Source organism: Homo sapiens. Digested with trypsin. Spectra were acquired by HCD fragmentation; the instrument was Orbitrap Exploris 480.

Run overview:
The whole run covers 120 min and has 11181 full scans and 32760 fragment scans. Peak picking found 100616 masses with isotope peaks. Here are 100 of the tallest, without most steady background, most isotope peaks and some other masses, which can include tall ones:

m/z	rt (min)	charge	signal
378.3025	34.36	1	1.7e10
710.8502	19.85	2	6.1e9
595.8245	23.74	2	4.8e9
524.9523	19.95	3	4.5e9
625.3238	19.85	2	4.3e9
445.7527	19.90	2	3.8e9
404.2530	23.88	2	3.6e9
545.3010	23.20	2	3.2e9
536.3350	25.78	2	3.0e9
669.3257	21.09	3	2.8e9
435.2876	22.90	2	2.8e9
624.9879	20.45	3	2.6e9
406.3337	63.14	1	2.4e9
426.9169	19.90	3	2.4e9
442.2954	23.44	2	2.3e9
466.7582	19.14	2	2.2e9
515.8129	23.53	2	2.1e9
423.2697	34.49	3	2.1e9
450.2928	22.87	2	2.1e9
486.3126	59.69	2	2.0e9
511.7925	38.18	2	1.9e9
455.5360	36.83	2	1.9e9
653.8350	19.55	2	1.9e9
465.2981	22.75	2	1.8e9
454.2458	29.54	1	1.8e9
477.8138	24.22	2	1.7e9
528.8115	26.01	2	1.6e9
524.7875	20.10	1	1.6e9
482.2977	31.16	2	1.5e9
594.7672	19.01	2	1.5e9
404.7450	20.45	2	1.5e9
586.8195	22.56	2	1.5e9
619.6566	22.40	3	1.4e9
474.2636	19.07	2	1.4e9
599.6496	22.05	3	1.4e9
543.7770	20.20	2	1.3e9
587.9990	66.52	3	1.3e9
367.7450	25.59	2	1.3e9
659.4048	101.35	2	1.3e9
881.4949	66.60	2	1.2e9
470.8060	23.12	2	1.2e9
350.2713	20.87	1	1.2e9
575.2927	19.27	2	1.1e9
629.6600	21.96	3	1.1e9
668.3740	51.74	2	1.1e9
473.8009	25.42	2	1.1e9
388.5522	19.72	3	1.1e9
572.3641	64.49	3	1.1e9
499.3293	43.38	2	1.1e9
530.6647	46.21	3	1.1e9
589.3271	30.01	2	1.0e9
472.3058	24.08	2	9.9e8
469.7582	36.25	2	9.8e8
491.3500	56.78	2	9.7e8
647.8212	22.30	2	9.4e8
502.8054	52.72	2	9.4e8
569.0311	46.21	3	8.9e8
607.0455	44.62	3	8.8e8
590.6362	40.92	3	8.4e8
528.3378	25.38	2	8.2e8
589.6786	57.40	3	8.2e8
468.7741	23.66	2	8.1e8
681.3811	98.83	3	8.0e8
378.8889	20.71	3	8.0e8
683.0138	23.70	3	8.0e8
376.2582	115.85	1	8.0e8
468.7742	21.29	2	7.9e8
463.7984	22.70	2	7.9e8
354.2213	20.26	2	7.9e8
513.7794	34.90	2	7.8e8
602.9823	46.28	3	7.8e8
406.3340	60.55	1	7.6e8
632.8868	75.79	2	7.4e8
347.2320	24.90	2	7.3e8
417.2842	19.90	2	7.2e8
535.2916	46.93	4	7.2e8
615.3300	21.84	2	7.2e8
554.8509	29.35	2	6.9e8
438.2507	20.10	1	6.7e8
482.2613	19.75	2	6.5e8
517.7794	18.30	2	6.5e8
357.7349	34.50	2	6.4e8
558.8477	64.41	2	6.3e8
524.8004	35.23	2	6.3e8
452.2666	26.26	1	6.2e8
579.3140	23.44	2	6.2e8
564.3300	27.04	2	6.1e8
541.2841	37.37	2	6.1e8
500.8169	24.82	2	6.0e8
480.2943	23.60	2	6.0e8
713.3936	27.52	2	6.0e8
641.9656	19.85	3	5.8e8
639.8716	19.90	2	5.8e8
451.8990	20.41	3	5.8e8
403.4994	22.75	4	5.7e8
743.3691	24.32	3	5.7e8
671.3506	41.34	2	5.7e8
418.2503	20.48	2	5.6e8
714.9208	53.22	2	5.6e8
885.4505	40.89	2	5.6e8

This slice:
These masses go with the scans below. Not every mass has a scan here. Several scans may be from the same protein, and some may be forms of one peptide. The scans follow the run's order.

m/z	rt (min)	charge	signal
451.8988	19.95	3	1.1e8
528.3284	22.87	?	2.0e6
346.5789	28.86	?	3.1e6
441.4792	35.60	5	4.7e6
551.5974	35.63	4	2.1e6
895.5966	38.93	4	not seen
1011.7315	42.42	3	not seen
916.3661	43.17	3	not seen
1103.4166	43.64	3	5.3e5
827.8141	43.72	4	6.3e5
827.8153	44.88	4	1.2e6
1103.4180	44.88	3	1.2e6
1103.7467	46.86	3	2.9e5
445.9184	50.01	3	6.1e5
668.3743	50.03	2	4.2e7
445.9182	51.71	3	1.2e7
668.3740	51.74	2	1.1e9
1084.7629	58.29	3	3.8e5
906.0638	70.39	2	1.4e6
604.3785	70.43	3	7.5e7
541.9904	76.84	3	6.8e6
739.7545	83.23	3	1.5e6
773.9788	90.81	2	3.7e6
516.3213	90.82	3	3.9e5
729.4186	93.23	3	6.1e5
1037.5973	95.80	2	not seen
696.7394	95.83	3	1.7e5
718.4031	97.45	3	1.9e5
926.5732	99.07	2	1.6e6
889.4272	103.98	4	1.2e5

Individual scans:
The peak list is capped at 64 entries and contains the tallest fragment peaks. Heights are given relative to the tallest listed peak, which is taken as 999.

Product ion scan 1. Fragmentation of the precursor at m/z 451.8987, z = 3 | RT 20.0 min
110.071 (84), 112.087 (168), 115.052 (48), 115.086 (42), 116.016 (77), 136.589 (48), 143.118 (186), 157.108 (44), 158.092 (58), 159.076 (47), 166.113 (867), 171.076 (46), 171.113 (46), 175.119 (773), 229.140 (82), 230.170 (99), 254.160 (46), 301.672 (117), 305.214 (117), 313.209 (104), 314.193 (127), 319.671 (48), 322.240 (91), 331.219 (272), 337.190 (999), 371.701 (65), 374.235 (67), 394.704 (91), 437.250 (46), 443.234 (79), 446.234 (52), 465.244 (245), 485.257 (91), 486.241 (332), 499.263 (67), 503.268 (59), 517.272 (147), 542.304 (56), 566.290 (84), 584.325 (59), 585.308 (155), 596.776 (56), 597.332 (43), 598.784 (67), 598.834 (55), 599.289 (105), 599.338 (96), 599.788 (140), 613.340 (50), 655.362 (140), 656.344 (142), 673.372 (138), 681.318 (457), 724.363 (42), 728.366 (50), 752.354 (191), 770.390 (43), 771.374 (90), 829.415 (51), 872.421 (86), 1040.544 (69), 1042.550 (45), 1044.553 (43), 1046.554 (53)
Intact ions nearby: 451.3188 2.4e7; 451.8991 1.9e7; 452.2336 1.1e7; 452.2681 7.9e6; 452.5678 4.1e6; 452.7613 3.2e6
Peaks accounted for:
175.119	y1 +R
331.219	y2 +R
166.113	y2²⁺
503.268	y4 +GD
301.672	y5²⁺ +V
673.372	y6 +A
337.190	y6²⁺
394.704	y7²⁺ +D
465.244	b1 +(+304.21)-C(+57.02)
566.290	b2 +T
681.318	b3 +D
752.354	b4 +A
157.108	y1-H2O
158.092	y1-NH3
313.209	y2-H2O
314.193	y2-NH3
485.257	y4-H2O
486.241	y4-NH3
584.325	y5-H2O
585.308	y5-NH3
655.362	y6-H2O
656.344	y6-NH3
770.390	y7-H2O
771.374	y7-NH3
872.421	y8-NH3
437.250	a1
724.363	a4
143.118	internal AV-CO
171.113	internal AV
112.087	imm. R-NH3
305.214	intact tag
Top candidate: (+304.21)-C(+57.02)TDAVGDRR, secure, 99%
From: Complement component C9 (C9, P02748)

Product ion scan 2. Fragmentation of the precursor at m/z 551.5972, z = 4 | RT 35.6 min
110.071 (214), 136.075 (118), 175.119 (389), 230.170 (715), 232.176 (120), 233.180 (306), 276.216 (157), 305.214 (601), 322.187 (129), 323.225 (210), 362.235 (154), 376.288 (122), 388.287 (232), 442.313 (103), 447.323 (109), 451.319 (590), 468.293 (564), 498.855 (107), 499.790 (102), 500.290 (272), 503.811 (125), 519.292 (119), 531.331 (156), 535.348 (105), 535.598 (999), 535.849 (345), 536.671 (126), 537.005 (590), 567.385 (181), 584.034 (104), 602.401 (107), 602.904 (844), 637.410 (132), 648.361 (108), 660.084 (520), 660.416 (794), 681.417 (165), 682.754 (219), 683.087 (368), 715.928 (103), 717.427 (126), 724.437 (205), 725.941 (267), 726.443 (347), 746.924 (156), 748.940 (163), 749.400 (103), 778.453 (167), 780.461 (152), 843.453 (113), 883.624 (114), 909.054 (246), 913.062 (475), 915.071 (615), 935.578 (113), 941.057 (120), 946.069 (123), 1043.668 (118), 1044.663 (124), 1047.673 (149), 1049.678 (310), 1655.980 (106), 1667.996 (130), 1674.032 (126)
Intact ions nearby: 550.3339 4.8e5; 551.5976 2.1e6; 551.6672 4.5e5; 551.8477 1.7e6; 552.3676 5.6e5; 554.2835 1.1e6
Peaks accounted for:
451.319	y1 +K(+304.21)
883.624	y2 +K(+304.21)
442.313	y2²⁺
498.855	y3²⁺ +L
567.385	y4²⁺ +H
602.904	y5²⁺ +A
660.416	y6²⁺ +N(+0.98)
500.290	b3²⁺ +(+304.21)-M(+15.99)K(+304.21)N(+0.98)
935.578	b3-CH4SO
535.598	prec-CH4SO⁴⁺
110.071	imm. H
305.214	intact tag
535.849	prec-CH4SO⁴⁺ isotope
Top candidate: (+304.21)-M(+15.99)K(+304.21)N(+0.98)AHLK(+304.21)K(+304.21), secure, 99%
From: Complement component C9 (C9, P02748)

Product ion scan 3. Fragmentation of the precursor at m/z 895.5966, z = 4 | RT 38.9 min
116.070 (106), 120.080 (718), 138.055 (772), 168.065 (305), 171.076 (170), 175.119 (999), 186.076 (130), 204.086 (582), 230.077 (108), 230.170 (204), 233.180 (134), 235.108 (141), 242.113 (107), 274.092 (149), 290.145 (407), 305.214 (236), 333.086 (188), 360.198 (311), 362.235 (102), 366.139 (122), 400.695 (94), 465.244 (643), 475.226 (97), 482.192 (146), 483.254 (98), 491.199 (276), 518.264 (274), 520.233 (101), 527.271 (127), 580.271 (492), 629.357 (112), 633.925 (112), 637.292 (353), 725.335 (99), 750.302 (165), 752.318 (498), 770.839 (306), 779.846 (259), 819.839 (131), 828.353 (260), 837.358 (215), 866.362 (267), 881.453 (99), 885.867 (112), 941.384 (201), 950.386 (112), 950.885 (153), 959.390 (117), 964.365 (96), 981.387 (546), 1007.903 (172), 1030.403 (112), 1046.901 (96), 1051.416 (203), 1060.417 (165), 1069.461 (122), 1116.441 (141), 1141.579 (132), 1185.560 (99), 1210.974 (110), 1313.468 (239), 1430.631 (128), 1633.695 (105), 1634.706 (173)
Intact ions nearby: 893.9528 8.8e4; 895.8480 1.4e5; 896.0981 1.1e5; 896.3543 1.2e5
Peaks accounted for:
175.119	y1 +R
290.145	y2 +D
400.695	y6²⁺
527.271	y8²⁺ +PR
779.846	y12²⁺
520.233	y12³⁺
837.358	y13²⁺ +D
959.390	y15²⁺ +ED
1060.417	y17²⁺ +SD
465.244	b1 +(+304.21)-C(+57.02)
580.271	b2 +N(+0.98)
637.292	b3 +G
752.318	b4 +D
866.362	b5 +N
981.387	b6 +D
1313.468	b9 +C(+57.02)GD
518.264	y8-H2O²⁺
770.839	y12-H2O²⁺
828.353	y13-H2O²⁺
885.867	y14-H2O²⁺
950.386	y15-H2O²⁺
950.885	y15-NH3²⁺
1007.903	y16-H2O²⁺
1051.416	y17-H2O²⁺
1210.974	y20-H2O²⁺
964.365	b6-NH3
230.077	internal DN
235.108	internal FS
333.086	internal DC(+57.02)G
120.080	imm. F
305.214	intact tag
Top candidate: (+304.21)-C(+57.02)N(+0.98)GDNDC(+57.02)GDFSDEDDC(+57.02)ESEPRPPC(+57.02)RDR, secure, 99%
From: Complement component C9 (C9, P02748)

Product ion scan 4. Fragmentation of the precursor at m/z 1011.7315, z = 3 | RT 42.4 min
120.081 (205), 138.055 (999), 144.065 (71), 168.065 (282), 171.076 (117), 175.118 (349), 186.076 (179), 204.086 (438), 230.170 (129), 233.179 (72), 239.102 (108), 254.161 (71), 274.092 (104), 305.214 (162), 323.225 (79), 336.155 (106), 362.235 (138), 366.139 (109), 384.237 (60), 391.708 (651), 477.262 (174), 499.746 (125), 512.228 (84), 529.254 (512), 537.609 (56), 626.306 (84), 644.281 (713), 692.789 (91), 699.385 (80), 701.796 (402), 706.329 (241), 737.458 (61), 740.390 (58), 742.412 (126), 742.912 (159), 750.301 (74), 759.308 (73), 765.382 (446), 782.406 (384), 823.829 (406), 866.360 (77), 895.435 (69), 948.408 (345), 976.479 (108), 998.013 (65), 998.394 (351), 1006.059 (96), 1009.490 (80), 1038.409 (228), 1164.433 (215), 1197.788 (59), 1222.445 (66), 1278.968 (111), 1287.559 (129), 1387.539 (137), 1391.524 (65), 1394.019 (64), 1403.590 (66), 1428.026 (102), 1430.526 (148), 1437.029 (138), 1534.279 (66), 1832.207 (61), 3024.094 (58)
Peaks accounted for:
175.118	y1 +R
529.254	y4 +PPC(+57.02)
782.406	y6 +PR
391.708	y6²⁺
499.746	y8²⁺ +SE
1287.559	y10 +C(+57.02)E
644.281	y10²⁺
701.796	y11²⁺ +D
759.308	y12²⁺ +D
823.829	y13²⁺ +E
998.394	y16²⁺ +FSD
1164.433	y19²⁺ +C(+57.02)GD
1278.968	y21²⁺ +ND
362.235	b1 +(+304.21)-G
477.262	b2 +D
706.329	b4 +ND
866.360	b5 +C(+57.02)
1038.409	b7 +GD
1387.539	b10 +FSD
512.228	y4-NH3
765.382	y6-NH3
692.789	y11-H2O²⁺
750.301	y12-H2O²⁺
1006.059	prec-NH3³⁺
254.161	internal PR
120.081	imm. F
305.214	intact tag
Top candidate: (+304.21)-GDNDC(+57.02)GDFSDEDDC(+57.02)ESEPRPPC(+57.02)R, secure, 99%
From: Complement component C9 (C9, P02748)

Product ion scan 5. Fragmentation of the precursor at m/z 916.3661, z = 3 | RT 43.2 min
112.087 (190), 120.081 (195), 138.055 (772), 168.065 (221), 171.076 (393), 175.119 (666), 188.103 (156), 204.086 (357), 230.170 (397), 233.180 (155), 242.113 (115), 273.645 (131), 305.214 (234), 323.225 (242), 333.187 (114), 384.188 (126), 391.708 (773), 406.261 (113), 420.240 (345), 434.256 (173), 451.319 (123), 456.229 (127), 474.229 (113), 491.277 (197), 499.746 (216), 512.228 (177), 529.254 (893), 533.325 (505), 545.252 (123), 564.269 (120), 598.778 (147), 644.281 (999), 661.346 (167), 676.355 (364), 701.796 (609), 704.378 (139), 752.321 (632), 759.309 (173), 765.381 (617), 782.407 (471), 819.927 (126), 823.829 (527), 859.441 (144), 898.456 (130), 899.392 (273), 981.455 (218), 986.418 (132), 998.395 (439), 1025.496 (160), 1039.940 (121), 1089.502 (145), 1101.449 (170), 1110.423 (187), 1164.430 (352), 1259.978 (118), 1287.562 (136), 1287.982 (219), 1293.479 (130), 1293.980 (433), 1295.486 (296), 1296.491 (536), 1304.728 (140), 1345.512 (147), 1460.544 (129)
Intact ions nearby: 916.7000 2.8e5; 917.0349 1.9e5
Relative to scan 4, this peptide measures about 286.10 Da lighter. The peaks in common include scan 4's y8²⁺, y10, y10²⁺, y11²⁺, y12²⁺, y13²⁺, y16²⁺ and y19²⁺. Moved by the same mass: scan 4's b4 to 420.240 (b1 here), b7 to 752.321 (b4 here), b10 to 1101.449 (b7 here).
Peaks accounted for:
175.119	y1 +R
529.254	y4 +PPC(+57.02)
782.407	y6 +PR
391.708	y6²⁺
456.229	y7²⁺ +E
499.746	y8²⁺ +S
564.269	y9²⁺ +E
1287.562	y10 +C(+57.02)
644.281	y10²⁺
701.796	y11²⁺ +D
759.309	y12²⁺ +D
823.829	y13²⁺ +E
998.395	y16²⁺ +FSD
1164.430	y19²⁺ +C(+57.02)GD
420.240	b1 +(+304.21)-D
752.321	b4 +C(+57.02)GD
899.392	b5 +F
986.418	b6 +S
1101.449	b7 +D
1345.512	b9 +ED
1460.544	b10 +D
512.228	y4-NH3
765.381	y6-NH3
981.455	y8-NH3
112.087	imm. R-NH3
120.081	imm. F
305.214	intact tag
Top candidate: (+304.21)-DC(+57.02)GDFSDEDDC(+57.02)ESEPRPPC(+57.02)R, secure, 99%
From: Complement component C9 (C9, P02748)

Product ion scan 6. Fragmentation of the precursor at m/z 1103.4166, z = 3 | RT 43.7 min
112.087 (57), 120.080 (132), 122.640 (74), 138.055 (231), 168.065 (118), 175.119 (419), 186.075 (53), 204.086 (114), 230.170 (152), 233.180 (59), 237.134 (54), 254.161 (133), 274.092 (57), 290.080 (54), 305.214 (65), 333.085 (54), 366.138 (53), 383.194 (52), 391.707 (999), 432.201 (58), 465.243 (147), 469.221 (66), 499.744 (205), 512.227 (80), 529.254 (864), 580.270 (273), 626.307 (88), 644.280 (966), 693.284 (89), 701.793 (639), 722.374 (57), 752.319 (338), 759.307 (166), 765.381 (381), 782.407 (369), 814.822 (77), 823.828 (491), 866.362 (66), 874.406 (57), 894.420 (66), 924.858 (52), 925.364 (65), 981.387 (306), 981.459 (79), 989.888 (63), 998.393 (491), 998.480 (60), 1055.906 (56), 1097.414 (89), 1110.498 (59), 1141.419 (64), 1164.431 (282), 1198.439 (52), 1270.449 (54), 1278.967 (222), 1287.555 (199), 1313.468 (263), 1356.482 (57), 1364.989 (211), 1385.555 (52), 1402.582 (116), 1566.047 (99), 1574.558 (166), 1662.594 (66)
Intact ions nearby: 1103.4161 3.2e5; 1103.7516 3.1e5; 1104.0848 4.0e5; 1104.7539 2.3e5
Relative to scan 3, the neutral mass is about 271.13 Da lighter. Shared peaks include scan 3's b1, b2, b4, b5, b6, b9 and y1. Moved by the same mass, divided by the ion's charge: scan 3's y8²⁺ to 391.707 (y6²⁺ here), y12²⁺ to 644.280 (y10²⁺ here), y13²⁺ to 701.793 (y11²⁺ here), y15²⁺ to 823.828 (y13²⁺ here), y17²⁺ to 924.858 (y15²⁺ here).
Peaks accounted for:
175.119	y1 +R
432.201	y3 +PC(+57.02)
529.254	y4 +P
782.407	y6 +PR
391.707	y6²⁺
998.480	y8 +SE
499.744	y8²⁺
1287.555	y10 +C(+57.02)E
644.280	y10²⁺
1402.582	y11 +D
701.793	y11²⁺
759.307	y12²⁺ +D
823.828	y13²⁺ +E
924.858	y15²⁺ +SD
998.393	y16²⁺ +F
1055.906	y17²⁺ +D
1164.431	y19²⁺ +C(+57.02)G
1278.967	y21²⁺ +ND
1364.989	y23²⁺ +GD
465.243	b1 +(+304.21)-C(+57.02)
580.270	b2 +N(+0.98)
752.319	b4 +GD
866.362	b5 +N
981.387	b6 +D
1141.419	b7 +C(+57.02)
1198.439	b8 +G
1313.468	b9 +D
1662.594	b12 +FSD
512.227	y4-NH3
765.381	y6-NH3
383.194	y6-NH3²⁺
894.420	y7-NH3
981.459	y8-NH3
1110.498	y9-NH3
1385.555	y11-NH3
693.284	y11-NH3²⁺
814.822	y13-H2O²⁺
1270.449	y21-NH3²⁺
1356.482	y23-NH3²⁺
1097.414	prec-H2O³⁺
254.161	internal PR
290.080	internal C(+57.02)E
333.085	internal DC(+57.02)G
112.087	imm. R-NH3
120.080	imm. F
305.214	intact tag
925.364	y15²⁺ isotope
Top candidate: (+304.21)-C(+57.02)N(+0.98)GDNDC(+57.02)GDFSDEDDC(+57.02)ESEPRPPC(+57.02)R, secure, 99%
From: Complement component C9 (C9, P02748)

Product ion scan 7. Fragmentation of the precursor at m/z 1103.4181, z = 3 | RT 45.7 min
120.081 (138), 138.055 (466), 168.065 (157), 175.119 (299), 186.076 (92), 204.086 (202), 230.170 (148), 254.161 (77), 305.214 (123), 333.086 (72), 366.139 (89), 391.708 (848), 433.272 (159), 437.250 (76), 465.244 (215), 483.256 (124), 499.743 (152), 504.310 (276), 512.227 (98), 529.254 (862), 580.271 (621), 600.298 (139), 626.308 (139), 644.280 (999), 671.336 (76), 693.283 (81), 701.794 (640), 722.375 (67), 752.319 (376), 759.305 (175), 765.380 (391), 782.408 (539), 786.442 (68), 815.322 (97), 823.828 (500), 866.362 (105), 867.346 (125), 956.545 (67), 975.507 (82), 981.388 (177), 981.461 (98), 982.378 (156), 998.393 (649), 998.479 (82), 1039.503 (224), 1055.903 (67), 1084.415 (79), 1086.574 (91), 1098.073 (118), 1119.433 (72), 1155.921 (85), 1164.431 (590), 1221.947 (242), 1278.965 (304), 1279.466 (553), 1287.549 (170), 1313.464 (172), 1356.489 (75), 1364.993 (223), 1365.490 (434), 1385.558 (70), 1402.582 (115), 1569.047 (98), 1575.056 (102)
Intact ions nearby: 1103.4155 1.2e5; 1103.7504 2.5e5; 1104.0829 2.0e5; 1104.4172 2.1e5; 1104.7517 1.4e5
Same precursor as scan 6, but 2 min later. The peaks in common include that scan's y11²⁺, y12²⁺, y13²⁺, y16²⁺, y17²⁺, y19²⁺, y21²⁺ and y23²⁺.
Peaks accounted for:
175.119	y1 +R
529.254	y4 +PPC(+57.02)
782.408	y6 +PR
391.708	y6²⁺
998.479	y8 +SE
499.743	y8²⁺
1287.549	y10 +C(+57.02)E
644.280	y10²⁺
1402.582	y11 +D
701.794	y11²⁺
759.305	y12²⁺ +D
823.828	y13²⁺ +E
998.393	y16²⁺ +FSD
1055.903	y17²⁺ +D
1084.415	y18²⁺ +G
1164.431	y19²⁺ +C(+57.02)
1221.947	y20²⁺ +D
1278.965	y21²⁺ +N
1364.993	y23²⁺ +GD
465.244	b1 +(+304.21)-C(+57.02)
580.271	b2 +N(+0.98)
752.319	b4 +GD
866.362	b5 +N
981.388	b6 +D
1313.464	b9 +C(+57.02)GD
512.227	y4-NH3
765.380	y6-NH3
981.461	y8-NH3
1385.558	y11-NH3
693.283	y11-NH3²⁺
815.322	y13-NH3²⁺
1155.921	y19-NH3²⁺
437.250	a1
254.161	internal PR
333.086	internal DC(+57.02)G
120.081	imm. F
305.214	intact tag
1279.466	y21²⁺ isotope
1365.490	y23²⁺ isotope
Top candidate: (+304.21)-C(+57.02)N(+0.98)GDNDC(+57.02)GDFSDEDDC(+57.02)ESEPRPPC(+57.02)R, secure, 99%
From: Complement component C9 (C9, P02748)

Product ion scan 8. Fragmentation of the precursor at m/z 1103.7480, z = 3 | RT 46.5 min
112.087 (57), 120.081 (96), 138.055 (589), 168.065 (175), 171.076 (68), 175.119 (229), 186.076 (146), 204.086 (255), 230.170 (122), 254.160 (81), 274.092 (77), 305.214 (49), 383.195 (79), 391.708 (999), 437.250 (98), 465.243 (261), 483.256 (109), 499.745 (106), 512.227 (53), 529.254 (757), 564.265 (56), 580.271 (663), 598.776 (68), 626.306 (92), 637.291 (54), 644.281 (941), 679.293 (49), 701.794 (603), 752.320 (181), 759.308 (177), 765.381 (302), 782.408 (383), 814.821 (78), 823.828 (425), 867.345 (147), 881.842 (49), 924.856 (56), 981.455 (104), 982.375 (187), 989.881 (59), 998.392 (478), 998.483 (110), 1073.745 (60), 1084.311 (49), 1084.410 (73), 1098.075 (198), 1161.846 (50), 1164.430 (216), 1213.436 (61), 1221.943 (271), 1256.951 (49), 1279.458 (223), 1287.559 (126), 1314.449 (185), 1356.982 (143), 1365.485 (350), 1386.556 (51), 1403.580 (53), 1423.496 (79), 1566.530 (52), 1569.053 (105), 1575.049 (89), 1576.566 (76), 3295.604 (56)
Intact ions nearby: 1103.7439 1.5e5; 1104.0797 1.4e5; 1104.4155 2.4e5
Relative to scan 7, the neutral mass is about 0.99 Da heavier. The peaks in common include that scan's y10²⁺, y11²⁺, y12²⁺, y13²⁺, y16²⁺, y18²⁺, y19²⁺ and y20²⁺. Moved by the same mass, divided by the ion's charge: scan 7's b5 to 867.345, b6 to 982.375, b9 to 1314.449, y21²⁺ to 1279.458, y23²⁺ to 1365.485.
Peaks accounted for:
175.119	y1 +R
529.254	y4 +PPC(+57.02)
782.408	y6 +PR
391.708	y6²⁺
998.483	y8 +SE
499.745	y8²⁺
564.265	y9²⁺ +E
1287.559	y10 +C(+57.02)
644.281	y10²⁺
701.794	y11²⁺ +D
759.308	y12²⁺ +D
823.828	y13²⁺ +E
924.856	y15²⁺ +SD
998.392	y16²⁺ +F
1084.410	y18²⁺ +GD
1164.430	y19²⁺ +C(+57.02)
1221.943	y20²⁺ +D
1279.458	y21²⁺ +N(+0.98)
1365.485	y23²⁺ +GD
465.243	b1 +(+304.21)-C(+57.02)
580.271	b2 +N(+0.98)
637.291	b3 +G
752.320	b4 +D
867.345	b5 +N(+0.98)
982.375	b6 +D
1314.449	b9 +C(+57.02)GD
512.227	y4-NH3
765.381	y6-NH3
383.195	y6-NH3²⁺
981.455	y8-NH3
814.821	y13-H2O²⁺
989.881	y16-NH3²⁺
1213.436	y20-NH3²⁺
437.250	a1
1098.075	prec-NH3³⁺
254.160	internal PR
112.087	imm. R-NH3
120.081	imm. F
305.214	intact tag
Top candidate: (+304.21)-C(+57.02)N(+0.98)GDN(+0.98)DC(+57.02)GDFSDEDDC(+57.02)ESEPRPPC(+57.02)R, secure, 99%
From: Complement component C9 (C9, P02748)

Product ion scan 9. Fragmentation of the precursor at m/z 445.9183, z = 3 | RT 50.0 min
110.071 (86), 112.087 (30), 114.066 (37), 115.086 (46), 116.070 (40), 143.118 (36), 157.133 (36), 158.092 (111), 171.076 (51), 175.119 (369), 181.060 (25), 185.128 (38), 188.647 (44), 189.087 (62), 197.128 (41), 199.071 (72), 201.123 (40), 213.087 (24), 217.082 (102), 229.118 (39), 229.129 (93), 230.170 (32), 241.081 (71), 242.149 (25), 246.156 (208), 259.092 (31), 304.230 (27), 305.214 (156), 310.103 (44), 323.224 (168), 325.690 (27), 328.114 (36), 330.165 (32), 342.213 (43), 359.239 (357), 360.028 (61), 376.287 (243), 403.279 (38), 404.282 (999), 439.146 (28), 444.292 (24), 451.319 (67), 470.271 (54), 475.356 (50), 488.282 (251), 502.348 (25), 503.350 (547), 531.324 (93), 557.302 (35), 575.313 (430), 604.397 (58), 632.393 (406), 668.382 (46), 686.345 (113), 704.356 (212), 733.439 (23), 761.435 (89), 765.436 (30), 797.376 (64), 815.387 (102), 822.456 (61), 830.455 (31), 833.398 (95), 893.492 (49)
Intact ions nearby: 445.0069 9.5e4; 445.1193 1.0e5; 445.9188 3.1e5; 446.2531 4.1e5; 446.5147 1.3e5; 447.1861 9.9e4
Peaks accounted for:
175.119	y1 +R
246.156	y2 +A
359.239	y3 +L
488.282	y4 +E
575.313	y5 +S
704.356	y6 +E
833.398	y7 +E
404.282	b1 +(+304.21)-V
503.350	b2 +V
632.393	b3 +E
761.435	b4 +E
158.092	y1-NH3
229.129	y2-NH3
342.213	y3-NH3
470.271	y4-H2O
557.302	y5-H2O
686.345	y6-H2O
815.387	y7-H2O
830.455	b5-H2O
376.287	a1
475.356	a2
604.397	a3
733.439	a4
157.133	internal LA-CO
185.128	internal LA
189.087	internal ES-CO
199.071	internal ES-H2O
201.123	internal VE-CO
217.082	internal ES
229.118	internal VE
241.081	internal EE-H2O
259.092	internal EE
330.165	internal SEL
112.087	imm. R-NH3
305.214	intact tag
Top candidate: (+304.21)-VVEESELAR, secure, 99%
From: Complement component C9 (C9, P02748)
Likely also present: (+304.21)-AGLAASLAGPHSIVGR (4+, m/z 446.01): y4 444.292, y5 531.324, y6 668.382, y7 765.436, y8 822.456, y9 893.492

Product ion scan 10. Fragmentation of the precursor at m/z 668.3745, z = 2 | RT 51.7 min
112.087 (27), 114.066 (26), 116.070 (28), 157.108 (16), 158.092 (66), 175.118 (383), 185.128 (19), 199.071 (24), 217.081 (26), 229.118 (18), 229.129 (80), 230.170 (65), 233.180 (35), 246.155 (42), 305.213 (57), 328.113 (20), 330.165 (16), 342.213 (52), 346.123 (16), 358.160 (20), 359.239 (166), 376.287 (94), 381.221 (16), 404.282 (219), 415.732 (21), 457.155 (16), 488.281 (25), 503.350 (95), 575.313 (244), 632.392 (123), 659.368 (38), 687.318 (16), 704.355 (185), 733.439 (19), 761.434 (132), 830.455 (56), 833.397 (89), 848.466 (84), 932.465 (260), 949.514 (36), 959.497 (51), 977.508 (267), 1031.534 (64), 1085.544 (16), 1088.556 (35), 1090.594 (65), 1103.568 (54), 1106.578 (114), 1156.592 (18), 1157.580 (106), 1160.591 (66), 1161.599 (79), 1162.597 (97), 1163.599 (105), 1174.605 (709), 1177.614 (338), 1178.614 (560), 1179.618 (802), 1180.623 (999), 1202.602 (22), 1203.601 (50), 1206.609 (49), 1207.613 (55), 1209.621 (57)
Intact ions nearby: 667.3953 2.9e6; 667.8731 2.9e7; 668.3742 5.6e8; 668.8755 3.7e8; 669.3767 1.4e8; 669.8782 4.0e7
The same neutral mass as scan 9, in a different charge state, but 2 min later. Shared peaks include that scan's b4, y1, y2, y3, y4, y5, y6 and y7.
Peaks accounted for:
175.118	y1 +R
246.155	y2 +A
359.239	y3 +L
488.281	y4 +E
575.313	y5 +S
704.355	y6 +E
833.397	y7 +E
932.465	y8 +V
404.282	b1 +(+304.21)-V
503.350	b2 +V
632.392	b3 +E
761.434	b4 +E
848.466	b5 +S
977.508	b6 +E
1090.594	b7 +L
157.108	y1-H2O
158.092	y1-NH3
229.129	y2-NH3
342.213	y3-NH3
830.455	b5-H2O
959.497	b6-H2O
376.287	a1
733.439	a4
949.514	a6
659.368	prec-H2O²⁺
328.113	internal EES-H2O
330.165	internal SEL
346.123	internal EES
358.160	internal VEE
112.087	imm. R-NH3
305.213	intact tag
Top candidate: (+304.21)-VVEESELAR, secure, 99%
From: Complement component C9 (C9, P02748)

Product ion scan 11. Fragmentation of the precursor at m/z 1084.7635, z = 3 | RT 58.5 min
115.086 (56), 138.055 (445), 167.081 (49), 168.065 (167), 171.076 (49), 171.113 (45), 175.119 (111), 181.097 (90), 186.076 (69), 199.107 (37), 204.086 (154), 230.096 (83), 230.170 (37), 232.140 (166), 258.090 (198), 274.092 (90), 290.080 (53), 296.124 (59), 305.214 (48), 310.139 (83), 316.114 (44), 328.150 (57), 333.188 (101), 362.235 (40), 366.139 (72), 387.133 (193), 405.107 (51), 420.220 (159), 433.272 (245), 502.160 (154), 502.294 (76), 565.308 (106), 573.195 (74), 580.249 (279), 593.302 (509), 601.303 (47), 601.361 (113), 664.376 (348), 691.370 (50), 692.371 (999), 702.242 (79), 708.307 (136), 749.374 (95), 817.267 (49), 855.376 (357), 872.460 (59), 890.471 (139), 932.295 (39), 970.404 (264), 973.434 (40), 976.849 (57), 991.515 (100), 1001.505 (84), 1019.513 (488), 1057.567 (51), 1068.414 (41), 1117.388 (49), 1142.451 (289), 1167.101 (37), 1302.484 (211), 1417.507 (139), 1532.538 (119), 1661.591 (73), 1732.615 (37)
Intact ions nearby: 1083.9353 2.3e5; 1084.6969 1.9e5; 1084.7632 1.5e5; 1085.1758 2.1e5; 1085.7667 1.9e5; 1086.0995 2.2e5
Peaks accounted for:
175.119	y1 +R
232.140	y2 +G
333.188	y3 +T
420.220	y4 +S
580.249	y5 +C(+57.02)
708.307	y6 +Q
855.376	y7 +F
970.404	y8 +D
1142.451	y10 +GN(+0.98)
1302.484	y11 +C(+57.02)
1417.507	y12 +D
1532.538	y13 +D
1661.591	y14 +E
1732.615	y15 +A
1117.388	y19²⁺
433.272	b1 +(+304.21)-Q
593.302	b2 +C(+57.02)
692.371	b3 +V
890.471	b5 +PT
1019.513	b6 +E
872.460	b5-H2O
1001.505	b6-H2O
565.308	a2
664.376	a3
991.515	a6
171.113	internal PT-CO
181.097	internal PT-H2O
199.107	internal PT
230.096	internal PC(+57.02)-CO
258.090	internal PC(+57.02)
290.080	internal C(+57.02)E
310.139	internal PTE-H2O
316.114	internal EDA
328.150	internal PTE
387.133	internal EPC(+57.02)
405.107	internal C(+57.02)ED
502.160	internal PC(+57.02)ED
573.195	internal PC(+57.02)EDA
702.242	internal PC(+57.02)EDAE
305.214	intact tag
Top candidate: (+304.21)-QC(+57.02)VPTEPC(+57.02)EDAEDDC(+57.02)GN(+0.98)DFQC(+57.02)STGR, secure, 98%
From: Complement component C9 (C9, P02748)

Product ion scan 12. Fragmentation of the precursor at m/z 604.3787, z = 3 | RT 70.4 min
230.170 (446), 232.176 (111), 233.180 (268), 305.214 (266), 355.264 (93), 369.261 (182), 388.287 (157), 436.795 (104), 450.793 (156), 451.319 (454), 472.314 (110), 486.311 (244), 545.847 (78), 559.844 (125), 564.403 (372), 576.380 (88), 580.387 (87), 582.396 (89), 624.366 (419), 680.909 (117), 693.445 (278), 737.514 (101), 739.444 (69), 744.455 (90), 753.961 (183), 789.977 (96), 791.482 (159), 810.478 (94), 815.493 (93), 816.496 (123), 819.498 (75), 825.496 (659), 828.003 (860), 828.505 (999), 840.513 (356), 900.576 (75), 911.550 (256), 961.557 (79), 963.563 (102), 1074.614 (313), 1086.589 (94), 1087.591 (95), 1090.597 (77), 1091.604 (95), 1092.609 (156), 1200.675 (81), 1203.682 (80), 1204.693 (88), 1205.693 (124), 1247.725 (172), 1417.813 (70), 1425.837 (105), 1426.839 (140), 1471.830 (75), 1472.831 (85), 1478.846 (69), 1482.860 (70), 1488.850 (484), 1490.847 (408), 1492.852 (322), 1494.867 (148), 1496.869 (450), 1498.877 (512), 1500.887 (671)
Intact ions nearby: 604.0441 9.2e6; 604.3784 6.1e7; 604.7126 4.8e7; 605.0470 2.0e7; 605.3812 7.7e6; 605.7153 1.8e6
Peaks accounted for:
451.319	y1 +K(+304.21)
564.403	y2 +L
693.445	y3 +E
840.513	y4 +F
911.550	y5 +A
1074.614	y6 +Y
737.514	b1 +(+304.21)-K(+304.21)
369.261	b1²⁺
900.576	b2 +Y
450.793	b2²⁺
486.311	b3²⁺ +A
559.844	b4²⁺ +F
1247.725	b5 +E
624.366	b5²⁺
680.909	b6²⁺ +L
305.214	intact tag
Top candidate: (+304.21)-K(+304.21)YAFELK(+304.21), secure, 99%
From: Complement component C9 (C9, P02748) (or a close relative)

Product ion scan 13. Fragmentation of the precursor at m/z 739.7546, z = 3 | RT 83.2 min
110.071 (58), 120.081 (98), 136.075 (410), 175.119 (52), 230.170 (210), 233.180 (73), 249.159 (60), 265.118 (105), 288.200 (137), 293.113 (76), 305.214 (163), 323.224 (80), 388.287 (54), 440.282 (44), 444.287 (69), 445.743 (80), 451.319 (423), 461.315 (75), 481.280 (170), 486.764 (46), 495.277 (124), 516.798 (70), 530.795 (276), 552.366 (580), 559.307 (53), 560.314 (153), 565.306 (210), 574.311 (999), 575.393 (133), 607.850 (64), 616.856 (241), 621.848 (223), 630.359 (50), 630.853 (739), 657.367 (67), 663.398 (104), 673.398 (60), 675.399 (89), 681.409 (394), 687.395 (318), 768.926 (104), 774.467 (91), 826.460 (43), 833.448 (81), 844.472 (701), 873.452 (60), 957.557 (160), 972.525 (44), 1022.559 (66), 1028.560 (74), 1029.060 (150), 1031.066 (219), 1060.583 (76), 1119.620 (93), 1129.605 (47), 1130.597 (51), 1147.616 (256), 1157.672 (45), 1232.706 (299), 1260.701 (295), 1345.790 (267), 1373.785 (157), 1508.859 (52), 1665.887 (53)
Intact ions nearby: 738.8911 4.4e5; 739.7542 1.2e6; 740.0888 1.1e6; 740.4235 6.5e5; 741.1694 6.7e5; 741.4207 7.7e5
Peaks accounted for:
451.319	y1 +K(+304.21)
552.366	y2 +T
681.409	y3 +E
844.472	y4 +Y
957.557	y5 +I
1157.672	y7 +SL
481.280	y10³⁺ +NVA
461.315	b1 +(+304.21)-R
445.743	b4²⁺ +PW(+31.99)N
495.277	b5²⁺ +V
1060.583	b6 +A
530.795	b6²⁺
1147.616	b7 +S
574.311	b7²⁺
1260.701	b8 +L
630.853	b8²⁺
1373.785	b9 +I
687.395	b9²⁺
768.926	b10²⁺ +Y
1665.887	b11 +E
833.448	b11²⁺
663.398	y3-H2O
826.460	y4-H2O
873.452	b4-NH3
972.525	b5-NH3
486.764	b5-NH3²⁺
1129.605	b7-H2O
1130.597	b7-NH3
565.306	b7-H2O²⁺
621.848	b8-H2O²⁺
1119.620	a7
1232.706	a8
1345.790	a9
265.118	internal YE-CO
293.113	internal YE
136.075	imm. Y
305.214	intact tag
Top candidate: (+304.21)-RPW(+31.99)NVASLIYETK(+304.21), probable, 85%; alternatively other, outside chance, 15%
From: Complement component C9 (C9, P02748)

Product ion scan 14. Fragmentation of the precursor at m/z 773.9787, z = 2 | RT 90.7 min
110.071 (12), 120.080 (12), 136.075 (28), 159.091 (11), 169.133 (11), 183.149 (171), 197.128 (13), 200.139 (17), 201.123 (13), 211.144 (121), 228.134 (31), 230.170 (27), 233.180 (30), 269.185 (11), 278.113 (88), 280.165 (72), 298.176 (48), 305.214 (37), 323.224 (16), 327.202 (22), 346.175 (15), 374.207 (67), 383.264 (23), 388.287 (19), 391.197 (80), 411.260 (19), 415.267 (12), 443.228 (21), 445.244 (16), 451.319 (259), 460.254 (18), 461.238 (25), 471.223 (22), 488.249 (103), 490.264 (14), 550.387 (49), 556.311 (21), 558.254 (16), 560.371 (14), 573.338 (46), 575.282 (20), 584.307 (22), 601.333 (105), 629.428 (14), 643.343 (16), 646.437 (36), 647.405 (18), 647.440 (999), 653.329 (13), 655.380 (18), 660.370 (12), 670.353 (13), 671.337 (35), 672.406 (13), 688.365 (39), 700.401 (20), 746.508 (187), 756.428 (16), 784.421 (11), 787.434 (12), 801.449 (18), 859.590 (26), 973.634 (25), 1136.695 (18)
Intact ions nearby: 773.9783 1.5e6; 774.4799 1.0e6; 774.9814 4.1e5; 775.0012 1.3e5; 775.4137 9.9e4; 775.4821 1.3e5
Peaks accounted for:
451.319	y1 +K(+304.21)
550.387	y2 +V
647.440	y3 +P
746.508	y4 +V
859.590	y5 +L
973.634	y6 +N
1136.695	y7 +Y
201.123	b2 +LS
298.176	b3 +P
411.260	b4 +I
688.365	b6 +YN
801.449	b7 +L
629.428	y3-H2O
280.165	b3-H2O
556.311	b5-H2O
670.353	b6-H2O
671.337	b6-NH3
784.421	b7-NH3
383.264	a4
660.370	a6
169.133	internal VP-CO
183.149	internal PI-CO
197.128	internal VP
200.139	internal NL-CO
211.144	internal PI
228.134	internal NL
278.113	internal YN
327.202	internal NLV
374.207	internal PIY
391.197	internal IYN
461.238	internal SPIY
488.249	internal PIYN
490.264	internal YNLV
601.333	internal PIYNL
700.401	internal PIYNLV
136.075	imm. Y
305.214	intact tag
Top candidate: LSPIYNLVPVK(+304.21), secure, 99%
From: Complement component C9 (C9, P02748)

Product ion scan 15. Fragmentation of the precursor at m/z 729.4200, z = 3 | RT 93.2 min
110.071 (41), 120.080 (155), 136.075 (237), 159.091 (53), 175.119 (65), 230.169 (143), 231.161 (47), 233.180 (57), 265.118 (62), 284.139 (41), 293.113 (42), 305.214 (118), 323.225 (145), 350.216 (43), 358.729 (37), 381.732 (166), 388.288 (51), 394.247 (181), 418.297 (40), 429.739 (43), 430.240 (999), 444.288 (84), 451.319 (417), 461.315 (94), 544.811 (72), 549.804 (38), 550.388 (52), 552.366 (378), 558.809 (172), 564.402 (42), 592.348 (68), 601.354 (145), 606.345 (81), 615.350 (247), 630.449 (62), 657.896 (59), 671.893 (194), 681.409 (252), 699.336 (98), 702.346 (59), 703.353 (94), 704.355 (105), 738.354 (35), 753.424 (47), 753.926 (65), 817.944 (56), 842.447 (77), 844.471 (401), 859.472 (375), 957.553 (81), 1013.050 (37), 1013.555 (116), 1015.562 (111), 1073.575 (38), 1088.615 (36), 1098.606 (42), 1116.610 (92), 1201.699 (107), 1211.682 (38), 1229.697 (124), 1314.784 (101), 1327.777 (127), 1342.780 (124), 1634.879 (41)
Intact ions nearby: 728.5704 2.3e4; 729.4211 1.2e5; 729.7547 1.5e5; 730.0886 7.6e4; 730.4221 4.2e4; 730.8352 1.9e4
Against scan 13, this peptide measures about 31.00 Da lighter. The peaks in common include scan 13's b1, y1, y2, y3, y4 and y5. Moved by the same mass, divided by the ion's charge: scan 13's b4²⁺ to 430.240, b7 to 1116.610, b7²⁺ to 558.809, b8 to 1229.697, b8²⁺ to 615.350.
Peaks accounted for:
451.319	y1 +K(+304.21)
552.366	y2 +T
681.409	y3 +E
844.471	y4 +Y
957.553	y5 +I
1327.777	y9
461.315	b1 +(+304.21)-R
231.161	b1²⁺
859.472	b4 +PWN(+0.98)
430.240	b4²⁺
1116.610	b7 +VAS
558.809	b7²⁺
1229.697	b8 +L
615.350	b8²⁺
1342.780	b9 +I
671.893	b9²⁺
753.424	b10²⁺ +Y
1634.879	b11 +E
817.944	b11²⁺
842.447	b4-NH3
1098.606	b7-H2O
549.804	b7-H2O²⁺
1211.682	b8-H2O
606.345	b8-H2O²⁺
1088.615	a7
1201.699	a8
1314.784	a9
265.118	internal YE-CO
284.139	internal PW
293.113	internal YE
136.075	imm. Y
159.091	imm. W
305.214	intact tag
753.926	b10²⁺ isotope
Top candidate: (+304.21)-RPWN(+0.98)VASLIYETK(+304.21), secure, 98%
From: Complement component C9 (C9, P02748)

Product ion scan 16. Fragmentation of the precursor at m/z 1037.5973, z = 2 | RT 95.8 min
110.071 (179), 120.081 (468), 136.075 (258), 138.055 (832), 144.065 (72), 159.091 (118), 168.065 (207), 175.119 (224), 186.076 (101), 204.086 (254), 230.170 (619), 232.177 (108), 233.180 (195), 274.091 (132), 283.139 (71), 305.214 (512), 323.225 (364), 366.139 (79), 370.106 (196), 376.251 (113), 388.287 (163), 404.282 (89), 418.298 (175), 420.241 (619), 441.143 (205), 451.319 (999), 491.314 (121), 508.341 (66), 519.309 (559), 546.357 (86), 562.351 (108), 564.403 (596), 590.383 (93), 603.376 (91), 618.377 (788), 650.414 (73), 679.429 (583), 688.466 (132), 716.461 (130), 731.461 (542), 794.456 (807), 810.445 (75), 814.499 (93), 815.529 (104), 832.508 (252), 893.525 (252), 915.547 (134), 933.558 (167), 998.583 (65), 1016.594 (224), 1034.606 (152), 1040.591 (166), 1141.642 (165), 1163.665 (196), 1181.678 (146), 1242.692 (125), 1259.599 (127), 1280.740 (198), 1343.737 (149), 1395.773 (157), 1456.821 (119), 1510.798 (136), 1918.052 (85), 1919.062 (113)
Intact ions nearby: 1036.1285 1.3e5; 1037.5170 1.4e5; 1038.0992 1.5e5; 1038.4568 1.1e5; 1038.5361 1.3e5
Peaks accounted for:
451.319	y1 +K(+304.21)
564.403	y2 +I
679.429	y3 +D
794.456	y4 +D
893.525	y5 +V
1040.591	y6 +F
1141.642	y7 +T
1242.692	y8 +T
1343.737	y9 +T
1456.821	y10 +L
420.241	b1 +(+304.21)-D
519.309	b2 +V
618.377	b3 +V
731.461	b4 +L
832.508	b5 +T
933.558	b6 +T
1034.606	b7 +T
1181.678	b8 +F
1280.740	b9 +V
1395.773	b10 +D
1510.798	b11 +D
814.499	b5-H2O
915.547	b6-H2O
1016.594	b7-H2O
1163.665	b8-H2O
491.314	a2
590.383	a3
120.081	imm. F
305.214	intact tag
Top candidate: (+304.21)-DVVLTTTFVDDIK(+304.21), secure, 99%
From: Complement component C9 (C9, P02748)

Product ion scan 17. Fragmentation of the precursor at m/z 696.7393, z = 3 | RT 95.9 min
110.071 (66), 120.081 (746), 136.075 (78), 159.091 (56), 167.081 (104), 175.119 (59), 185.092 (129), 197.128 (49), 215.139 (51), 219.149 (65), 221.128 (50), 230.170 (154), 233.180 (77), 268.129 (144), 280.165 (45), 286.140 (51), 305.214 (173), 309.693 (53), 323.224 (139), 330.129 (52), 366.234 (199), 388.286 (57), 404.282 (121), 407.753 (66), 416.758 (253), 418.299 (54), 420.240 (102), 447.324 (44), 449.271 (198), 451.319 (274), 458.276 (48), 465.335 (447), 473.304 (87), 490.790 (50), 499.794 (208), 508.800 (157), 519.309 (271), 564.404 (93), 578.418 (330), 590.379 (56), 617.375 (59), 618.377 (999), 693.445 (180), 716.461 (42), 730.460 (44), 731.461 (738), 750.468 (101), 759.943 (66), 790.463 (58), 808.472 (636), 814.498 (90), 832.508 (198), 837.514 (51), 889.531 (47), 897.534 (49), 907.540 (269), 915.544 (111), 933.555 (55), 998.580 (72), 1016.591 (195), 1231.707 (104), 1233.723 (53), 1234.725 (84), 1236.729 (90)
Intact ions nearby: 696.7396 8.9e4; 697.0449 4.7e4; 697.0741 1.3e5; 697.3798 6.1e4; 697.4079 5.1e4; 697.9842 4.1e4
Peaks accounted for: -
Top candidate: no reliable match

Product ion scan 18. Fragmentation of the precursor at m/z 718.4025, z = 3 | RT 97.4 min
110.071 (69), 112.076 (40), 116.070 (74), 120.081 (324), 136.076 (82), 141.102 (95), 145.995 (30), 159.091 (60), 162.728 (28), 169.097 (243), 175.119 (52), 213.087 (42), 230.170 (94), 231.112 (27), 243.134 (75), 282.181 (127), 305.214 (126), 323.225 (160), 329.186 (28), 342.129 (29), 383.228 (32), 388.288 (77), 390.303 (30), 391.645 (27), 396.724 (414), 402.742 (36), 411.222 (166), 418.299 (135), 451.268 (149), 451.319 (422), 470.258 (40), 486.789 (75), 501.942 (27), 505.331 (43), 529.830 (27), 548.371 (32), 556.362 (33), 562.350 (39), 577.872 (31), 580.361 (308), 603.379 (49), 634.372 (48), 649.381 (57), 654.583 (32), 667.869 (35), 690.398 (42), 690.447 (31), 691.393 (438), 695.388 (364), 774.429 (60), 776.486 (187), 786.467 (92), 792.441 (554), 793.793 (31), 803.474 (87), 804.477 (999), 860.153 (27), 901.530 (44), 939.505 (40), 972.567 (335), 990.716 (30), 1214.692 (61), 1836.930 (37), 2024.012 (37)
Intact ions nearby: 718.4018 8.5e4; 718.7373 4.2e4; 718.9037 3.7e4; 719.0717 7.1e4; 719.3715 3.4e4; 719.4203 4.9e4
Peaks accounted for:
451.319	y1 +K(+304.21)
580.361	y2 +E
695.388	y3 +N(+0.98)
792.441	y4 +P
396.724	y4²⁺
939.505	y5 +F
470.258	y5²⁺
418.299	b1 +(+304.21)-I
505.331	b2 +S
634.372	b3 +E
691.393	b4 +G
804.477	b5 +L
901.530	b6 +P
972.567	b7 +A
1214.692	b9 +LE
562.350	y2-H2O
774.429	y4-H2O
786.467	b5-H2O
390.303	a1
776.486	a5
141.102	internal PA-CO
169.097	internal PA
213.087	internal PN(+0.98)
243.134	internal LE
282.181	internal LPA
342.129	internal PN(+0.98)E
411.222	internal PALE
120.081	imm. F
305.214	intact tag
Top candidate: (+304.21)-ISEGLPALEFPN(+0.98)EK(+304.21), secure, 99%
From: Complement component C9 (C9, P02748)

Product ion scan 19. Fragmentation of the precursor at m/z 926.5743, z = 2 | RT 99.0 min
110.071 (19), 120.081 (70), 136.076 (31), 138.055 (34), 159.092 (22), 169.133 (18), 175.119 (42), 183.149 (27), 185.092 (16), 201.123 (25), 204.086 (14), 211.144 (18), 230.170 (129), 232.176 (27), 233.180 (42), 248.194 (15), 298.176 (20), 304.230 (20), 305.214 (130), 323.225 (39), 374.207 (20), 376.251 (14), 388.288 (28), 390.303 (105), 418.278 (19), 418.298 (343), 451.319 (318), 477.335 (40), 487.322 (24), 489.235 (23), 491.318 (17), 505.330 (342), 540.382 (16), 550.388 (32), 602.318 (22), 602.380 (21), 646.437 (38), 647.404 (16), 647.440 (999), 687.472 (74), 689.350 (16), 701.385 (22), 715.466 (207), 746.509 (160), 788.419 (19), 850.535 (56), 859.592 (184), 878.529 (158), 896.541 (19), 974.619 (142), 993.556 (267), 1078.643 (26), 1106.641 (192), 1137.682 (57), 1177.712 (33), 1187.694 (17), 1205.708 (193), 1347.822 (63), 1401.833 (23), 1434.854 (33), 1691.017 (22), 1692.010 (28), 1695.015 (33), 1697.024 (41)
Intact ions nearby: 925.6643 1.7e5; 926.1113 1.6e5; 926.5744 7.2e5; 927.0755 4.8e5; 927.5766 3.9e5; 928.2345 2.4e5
Compared with scan 14, this peptide measures about 305.19 Da heavier. The peaks in common include that scan's y1, y2, y3, y4 and y5. Shifted by that mass: that scan's b6 to 993.556, b7 to 1106.641.
Peaks accounted for:
451.319	y1 +K(+304.21)
550.388	y2 +V
647.440	y3 +P
746.509	y4 +V
859.592	y5 +L
974.619	y6 +N(+0.98)
1137.682	y7 +Y
1347.822	y9 +PI
1434.854	y10 +S
418.298	b1 +(+304.21)-L
505.330	b2 +S
602.380	b3 +P
715.466	b4 +I
878.529	b5 +Y
993.556	b6 +N(+0.98)
1106.641	b7 +L
1205.708	b8 +V
1401.833	b10 +PV
487.322	b2-H2O
1187.694	b8-H2O
390.303	a1
477.335	a2
687.472	a4
850.535	a5
1078.643	a7
1177.712	a8
183.149	internal PI-CO
185.092	internal SP
211.144	internal PI
298.176	internal SPI
374.207	internal PIY
489.235	internal PIYN(+0.98)
602.318	internal PIYN(+0.98)L
701.385	internal PIYN(+0.98)LV
136.076	imm. Y
305.214	intact tag
Top candidate: (+304.21)-LSPIYN(+0.98)LVPVK(+304.21), secure, 99%
From: Complement component C9 (C9, P02748)

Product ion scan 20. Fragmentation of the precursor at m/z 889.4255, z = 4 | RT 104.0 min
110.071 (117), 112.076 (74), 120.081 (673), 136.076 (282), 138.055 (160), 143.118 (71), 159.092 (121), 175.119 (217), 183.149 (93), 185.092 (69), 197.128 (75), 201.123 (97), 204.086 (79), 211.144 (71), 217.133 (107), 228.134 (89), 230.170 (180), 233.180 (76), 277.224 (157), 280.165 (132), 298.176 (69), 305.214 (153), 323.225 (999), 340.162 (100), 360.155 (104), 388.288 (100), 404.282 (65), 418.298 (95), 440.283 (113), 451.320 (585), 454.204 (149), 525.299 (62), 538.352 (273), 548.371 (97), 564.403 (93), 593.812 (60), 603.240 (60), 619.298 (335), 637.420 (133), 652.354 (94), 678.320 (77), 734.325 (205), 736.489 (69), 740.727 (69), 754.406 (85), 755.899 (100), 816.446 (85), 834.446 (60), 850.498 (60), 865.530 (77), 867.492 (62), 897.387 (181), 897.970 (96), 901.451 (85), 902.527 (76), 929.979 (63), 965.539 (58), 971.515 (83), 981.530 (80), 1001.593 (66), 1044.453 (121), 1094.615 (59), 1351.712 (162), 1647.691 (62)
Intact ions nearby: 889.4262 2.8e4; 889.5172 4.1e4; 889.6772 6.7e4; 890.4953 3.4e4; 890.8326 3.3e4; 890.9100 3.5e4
Peaks accounted for:
175.119	y1 +R
619.298	y5
734.325	y6 +N(+0.98)
897.387	y7 +Y
1044.453	y8 +F
754.406	b5
867.492	b6 +I
981.530	b7 +N
1094.615	b8 +I
280.165	internal PLS-H2O
298.176	internal PLS
360.155	internal PFD
603.240	internal PFDNE
120.081	imm. F
136.076	imm. Y
305.214	intact tag
Top candidate: (+304.21)-TAGYGINILGMDPLSTPFDNEFYN(+0.98)GLC(+57.02)NR, probable, 90%
From: Complement component C9 (C9, P02748)

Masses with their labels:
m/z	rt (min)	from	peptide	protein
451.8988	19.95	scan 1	(+304.21)-C(+57.02)TDAVGDRR	C9
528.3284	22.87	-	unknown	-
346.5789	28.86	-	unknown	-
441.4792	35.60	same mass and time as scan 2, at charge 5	(+304.21)-M(+15.99)K(+304.21)N(+0.98)AHLK(+304.21)K(+304.21)	C9
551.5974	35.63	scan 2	(+304.21)-M(+15.99)K(+304.21)N(+0.98)AHLK(+304.21)K(+304.21)	C9
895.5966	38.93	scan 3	(+304.21)-C(+57.02)N(+0.98)GDNDC(+57.02)GDFSDEDDC(+57.02)ESEPRPPC(+57.02)RDR	C9
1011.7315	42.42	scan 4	(+304.21)-GDNDC(+57.02)GDFSDEDDC(+57.02)ESEPRPPC(+57.02)R	C9
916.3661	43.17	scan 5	(+304.21)-DC(+57.02)GDFSDEDDC(+57.02)ESEPRPPC(+57.02)R	C9
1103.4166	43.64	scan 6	(+304.21)-C(+57.02)N(+0.98)GDNDC(+57.02)GDFSDEDDC(+57.02)ESEPRPPC(+57.02)R	C9
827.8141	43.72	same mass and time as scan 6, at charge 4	(+304.21)-C(+57.02)N(+0.98)GDNDC(+57.02)GDFSDEDDC(+57.02)ESEPRPPC(+57.02)R	C9
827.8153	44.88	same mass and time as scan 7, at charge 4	(+304.21)-C(+57.02)N(+0.98)GDNDC(+57.02)GDFSDEDDC(+57.02)ESEPRPPC(+57.02)R	C9
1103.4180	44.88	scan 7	(+304.21)-C(+57.02)N(+0.98)GDNDC(+57.02)GDFSDEDDC(+57.02)ESEPRPPC(+57.02)R	C9
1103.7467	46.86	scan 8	(+304.21)-C(+57.02)N(+0.98)GDN(+0.98)DC(+57.02)GDFSDEDDC(+57.02)ESEPRPPC(+57.02)R	C9
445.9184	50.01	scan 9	(+304.21)-VVEESELAR	C9
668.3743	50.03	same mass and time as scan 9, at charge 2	(+304.21)-VVEESELAR	C9
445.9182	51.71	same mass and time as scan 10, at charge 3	(+304.21)-VVEESELAR	C9
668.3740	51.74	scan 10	(+304.21)-VVEESELAR	C9
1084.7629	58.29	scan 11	(+304.21)-QC(+57.02)VPTEPC(+57.02)EDAEDDC(+57.02)GN(+0.98)DFQC(+57.02)STGR	C9
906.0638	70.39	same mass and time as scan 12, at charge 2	(+304.21)-K(+304.21)YAFELK(+304.21)	C9 (or a close relative)
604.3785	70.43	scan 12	(+304.21)-K(+304.21)YAFELK(+304.21)	C9 (or a close relative)
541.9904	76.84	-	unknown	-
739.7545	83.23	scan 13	(+304.21)-RPW(+31.99)NVASLIYETK(+304.21)	C9
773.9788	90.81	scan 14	LSPIYNLVPVK(+304.21)	C9
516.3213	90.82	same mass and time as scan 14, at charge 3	LSPIYNLVPVK(+304.21)	C9
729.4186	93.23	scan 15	(+304.21)-RPWN(+0.98)VASLIYETK(+304.21)	C9
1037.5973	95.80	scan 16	(+304.21)-DVVLTTTFVDDIK(+304.21)	C9
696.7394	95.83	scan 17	unknown	-
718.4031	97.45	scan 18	(+304.21)-ISEGLPALEFPN(+0.98)EK(+304.21)	C9
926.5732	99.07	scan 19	(+304.21)-LSPIYN(+0.98)LVPVK(+304.21)	C9
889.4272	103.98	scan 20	(+304.21)-TAGYGINILGMDPLSTPFDNEFYN(+0.98)GLC(+57.02)NR	C9

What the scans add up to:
- Scans 1, 2, 3, 4, 5, 6, 7, 8, 9, 10, 11, 12, 13, 14, 15, 16, 18, 19 and 20: 14 peptides of Complement component C9 (C9, P02748). These scans cover residues 78-111, 119-183, 195-207, 312-324, 435-441, 473-491 and 546-559 of its 559 residues. 1 of the peptides could also come from a close relative.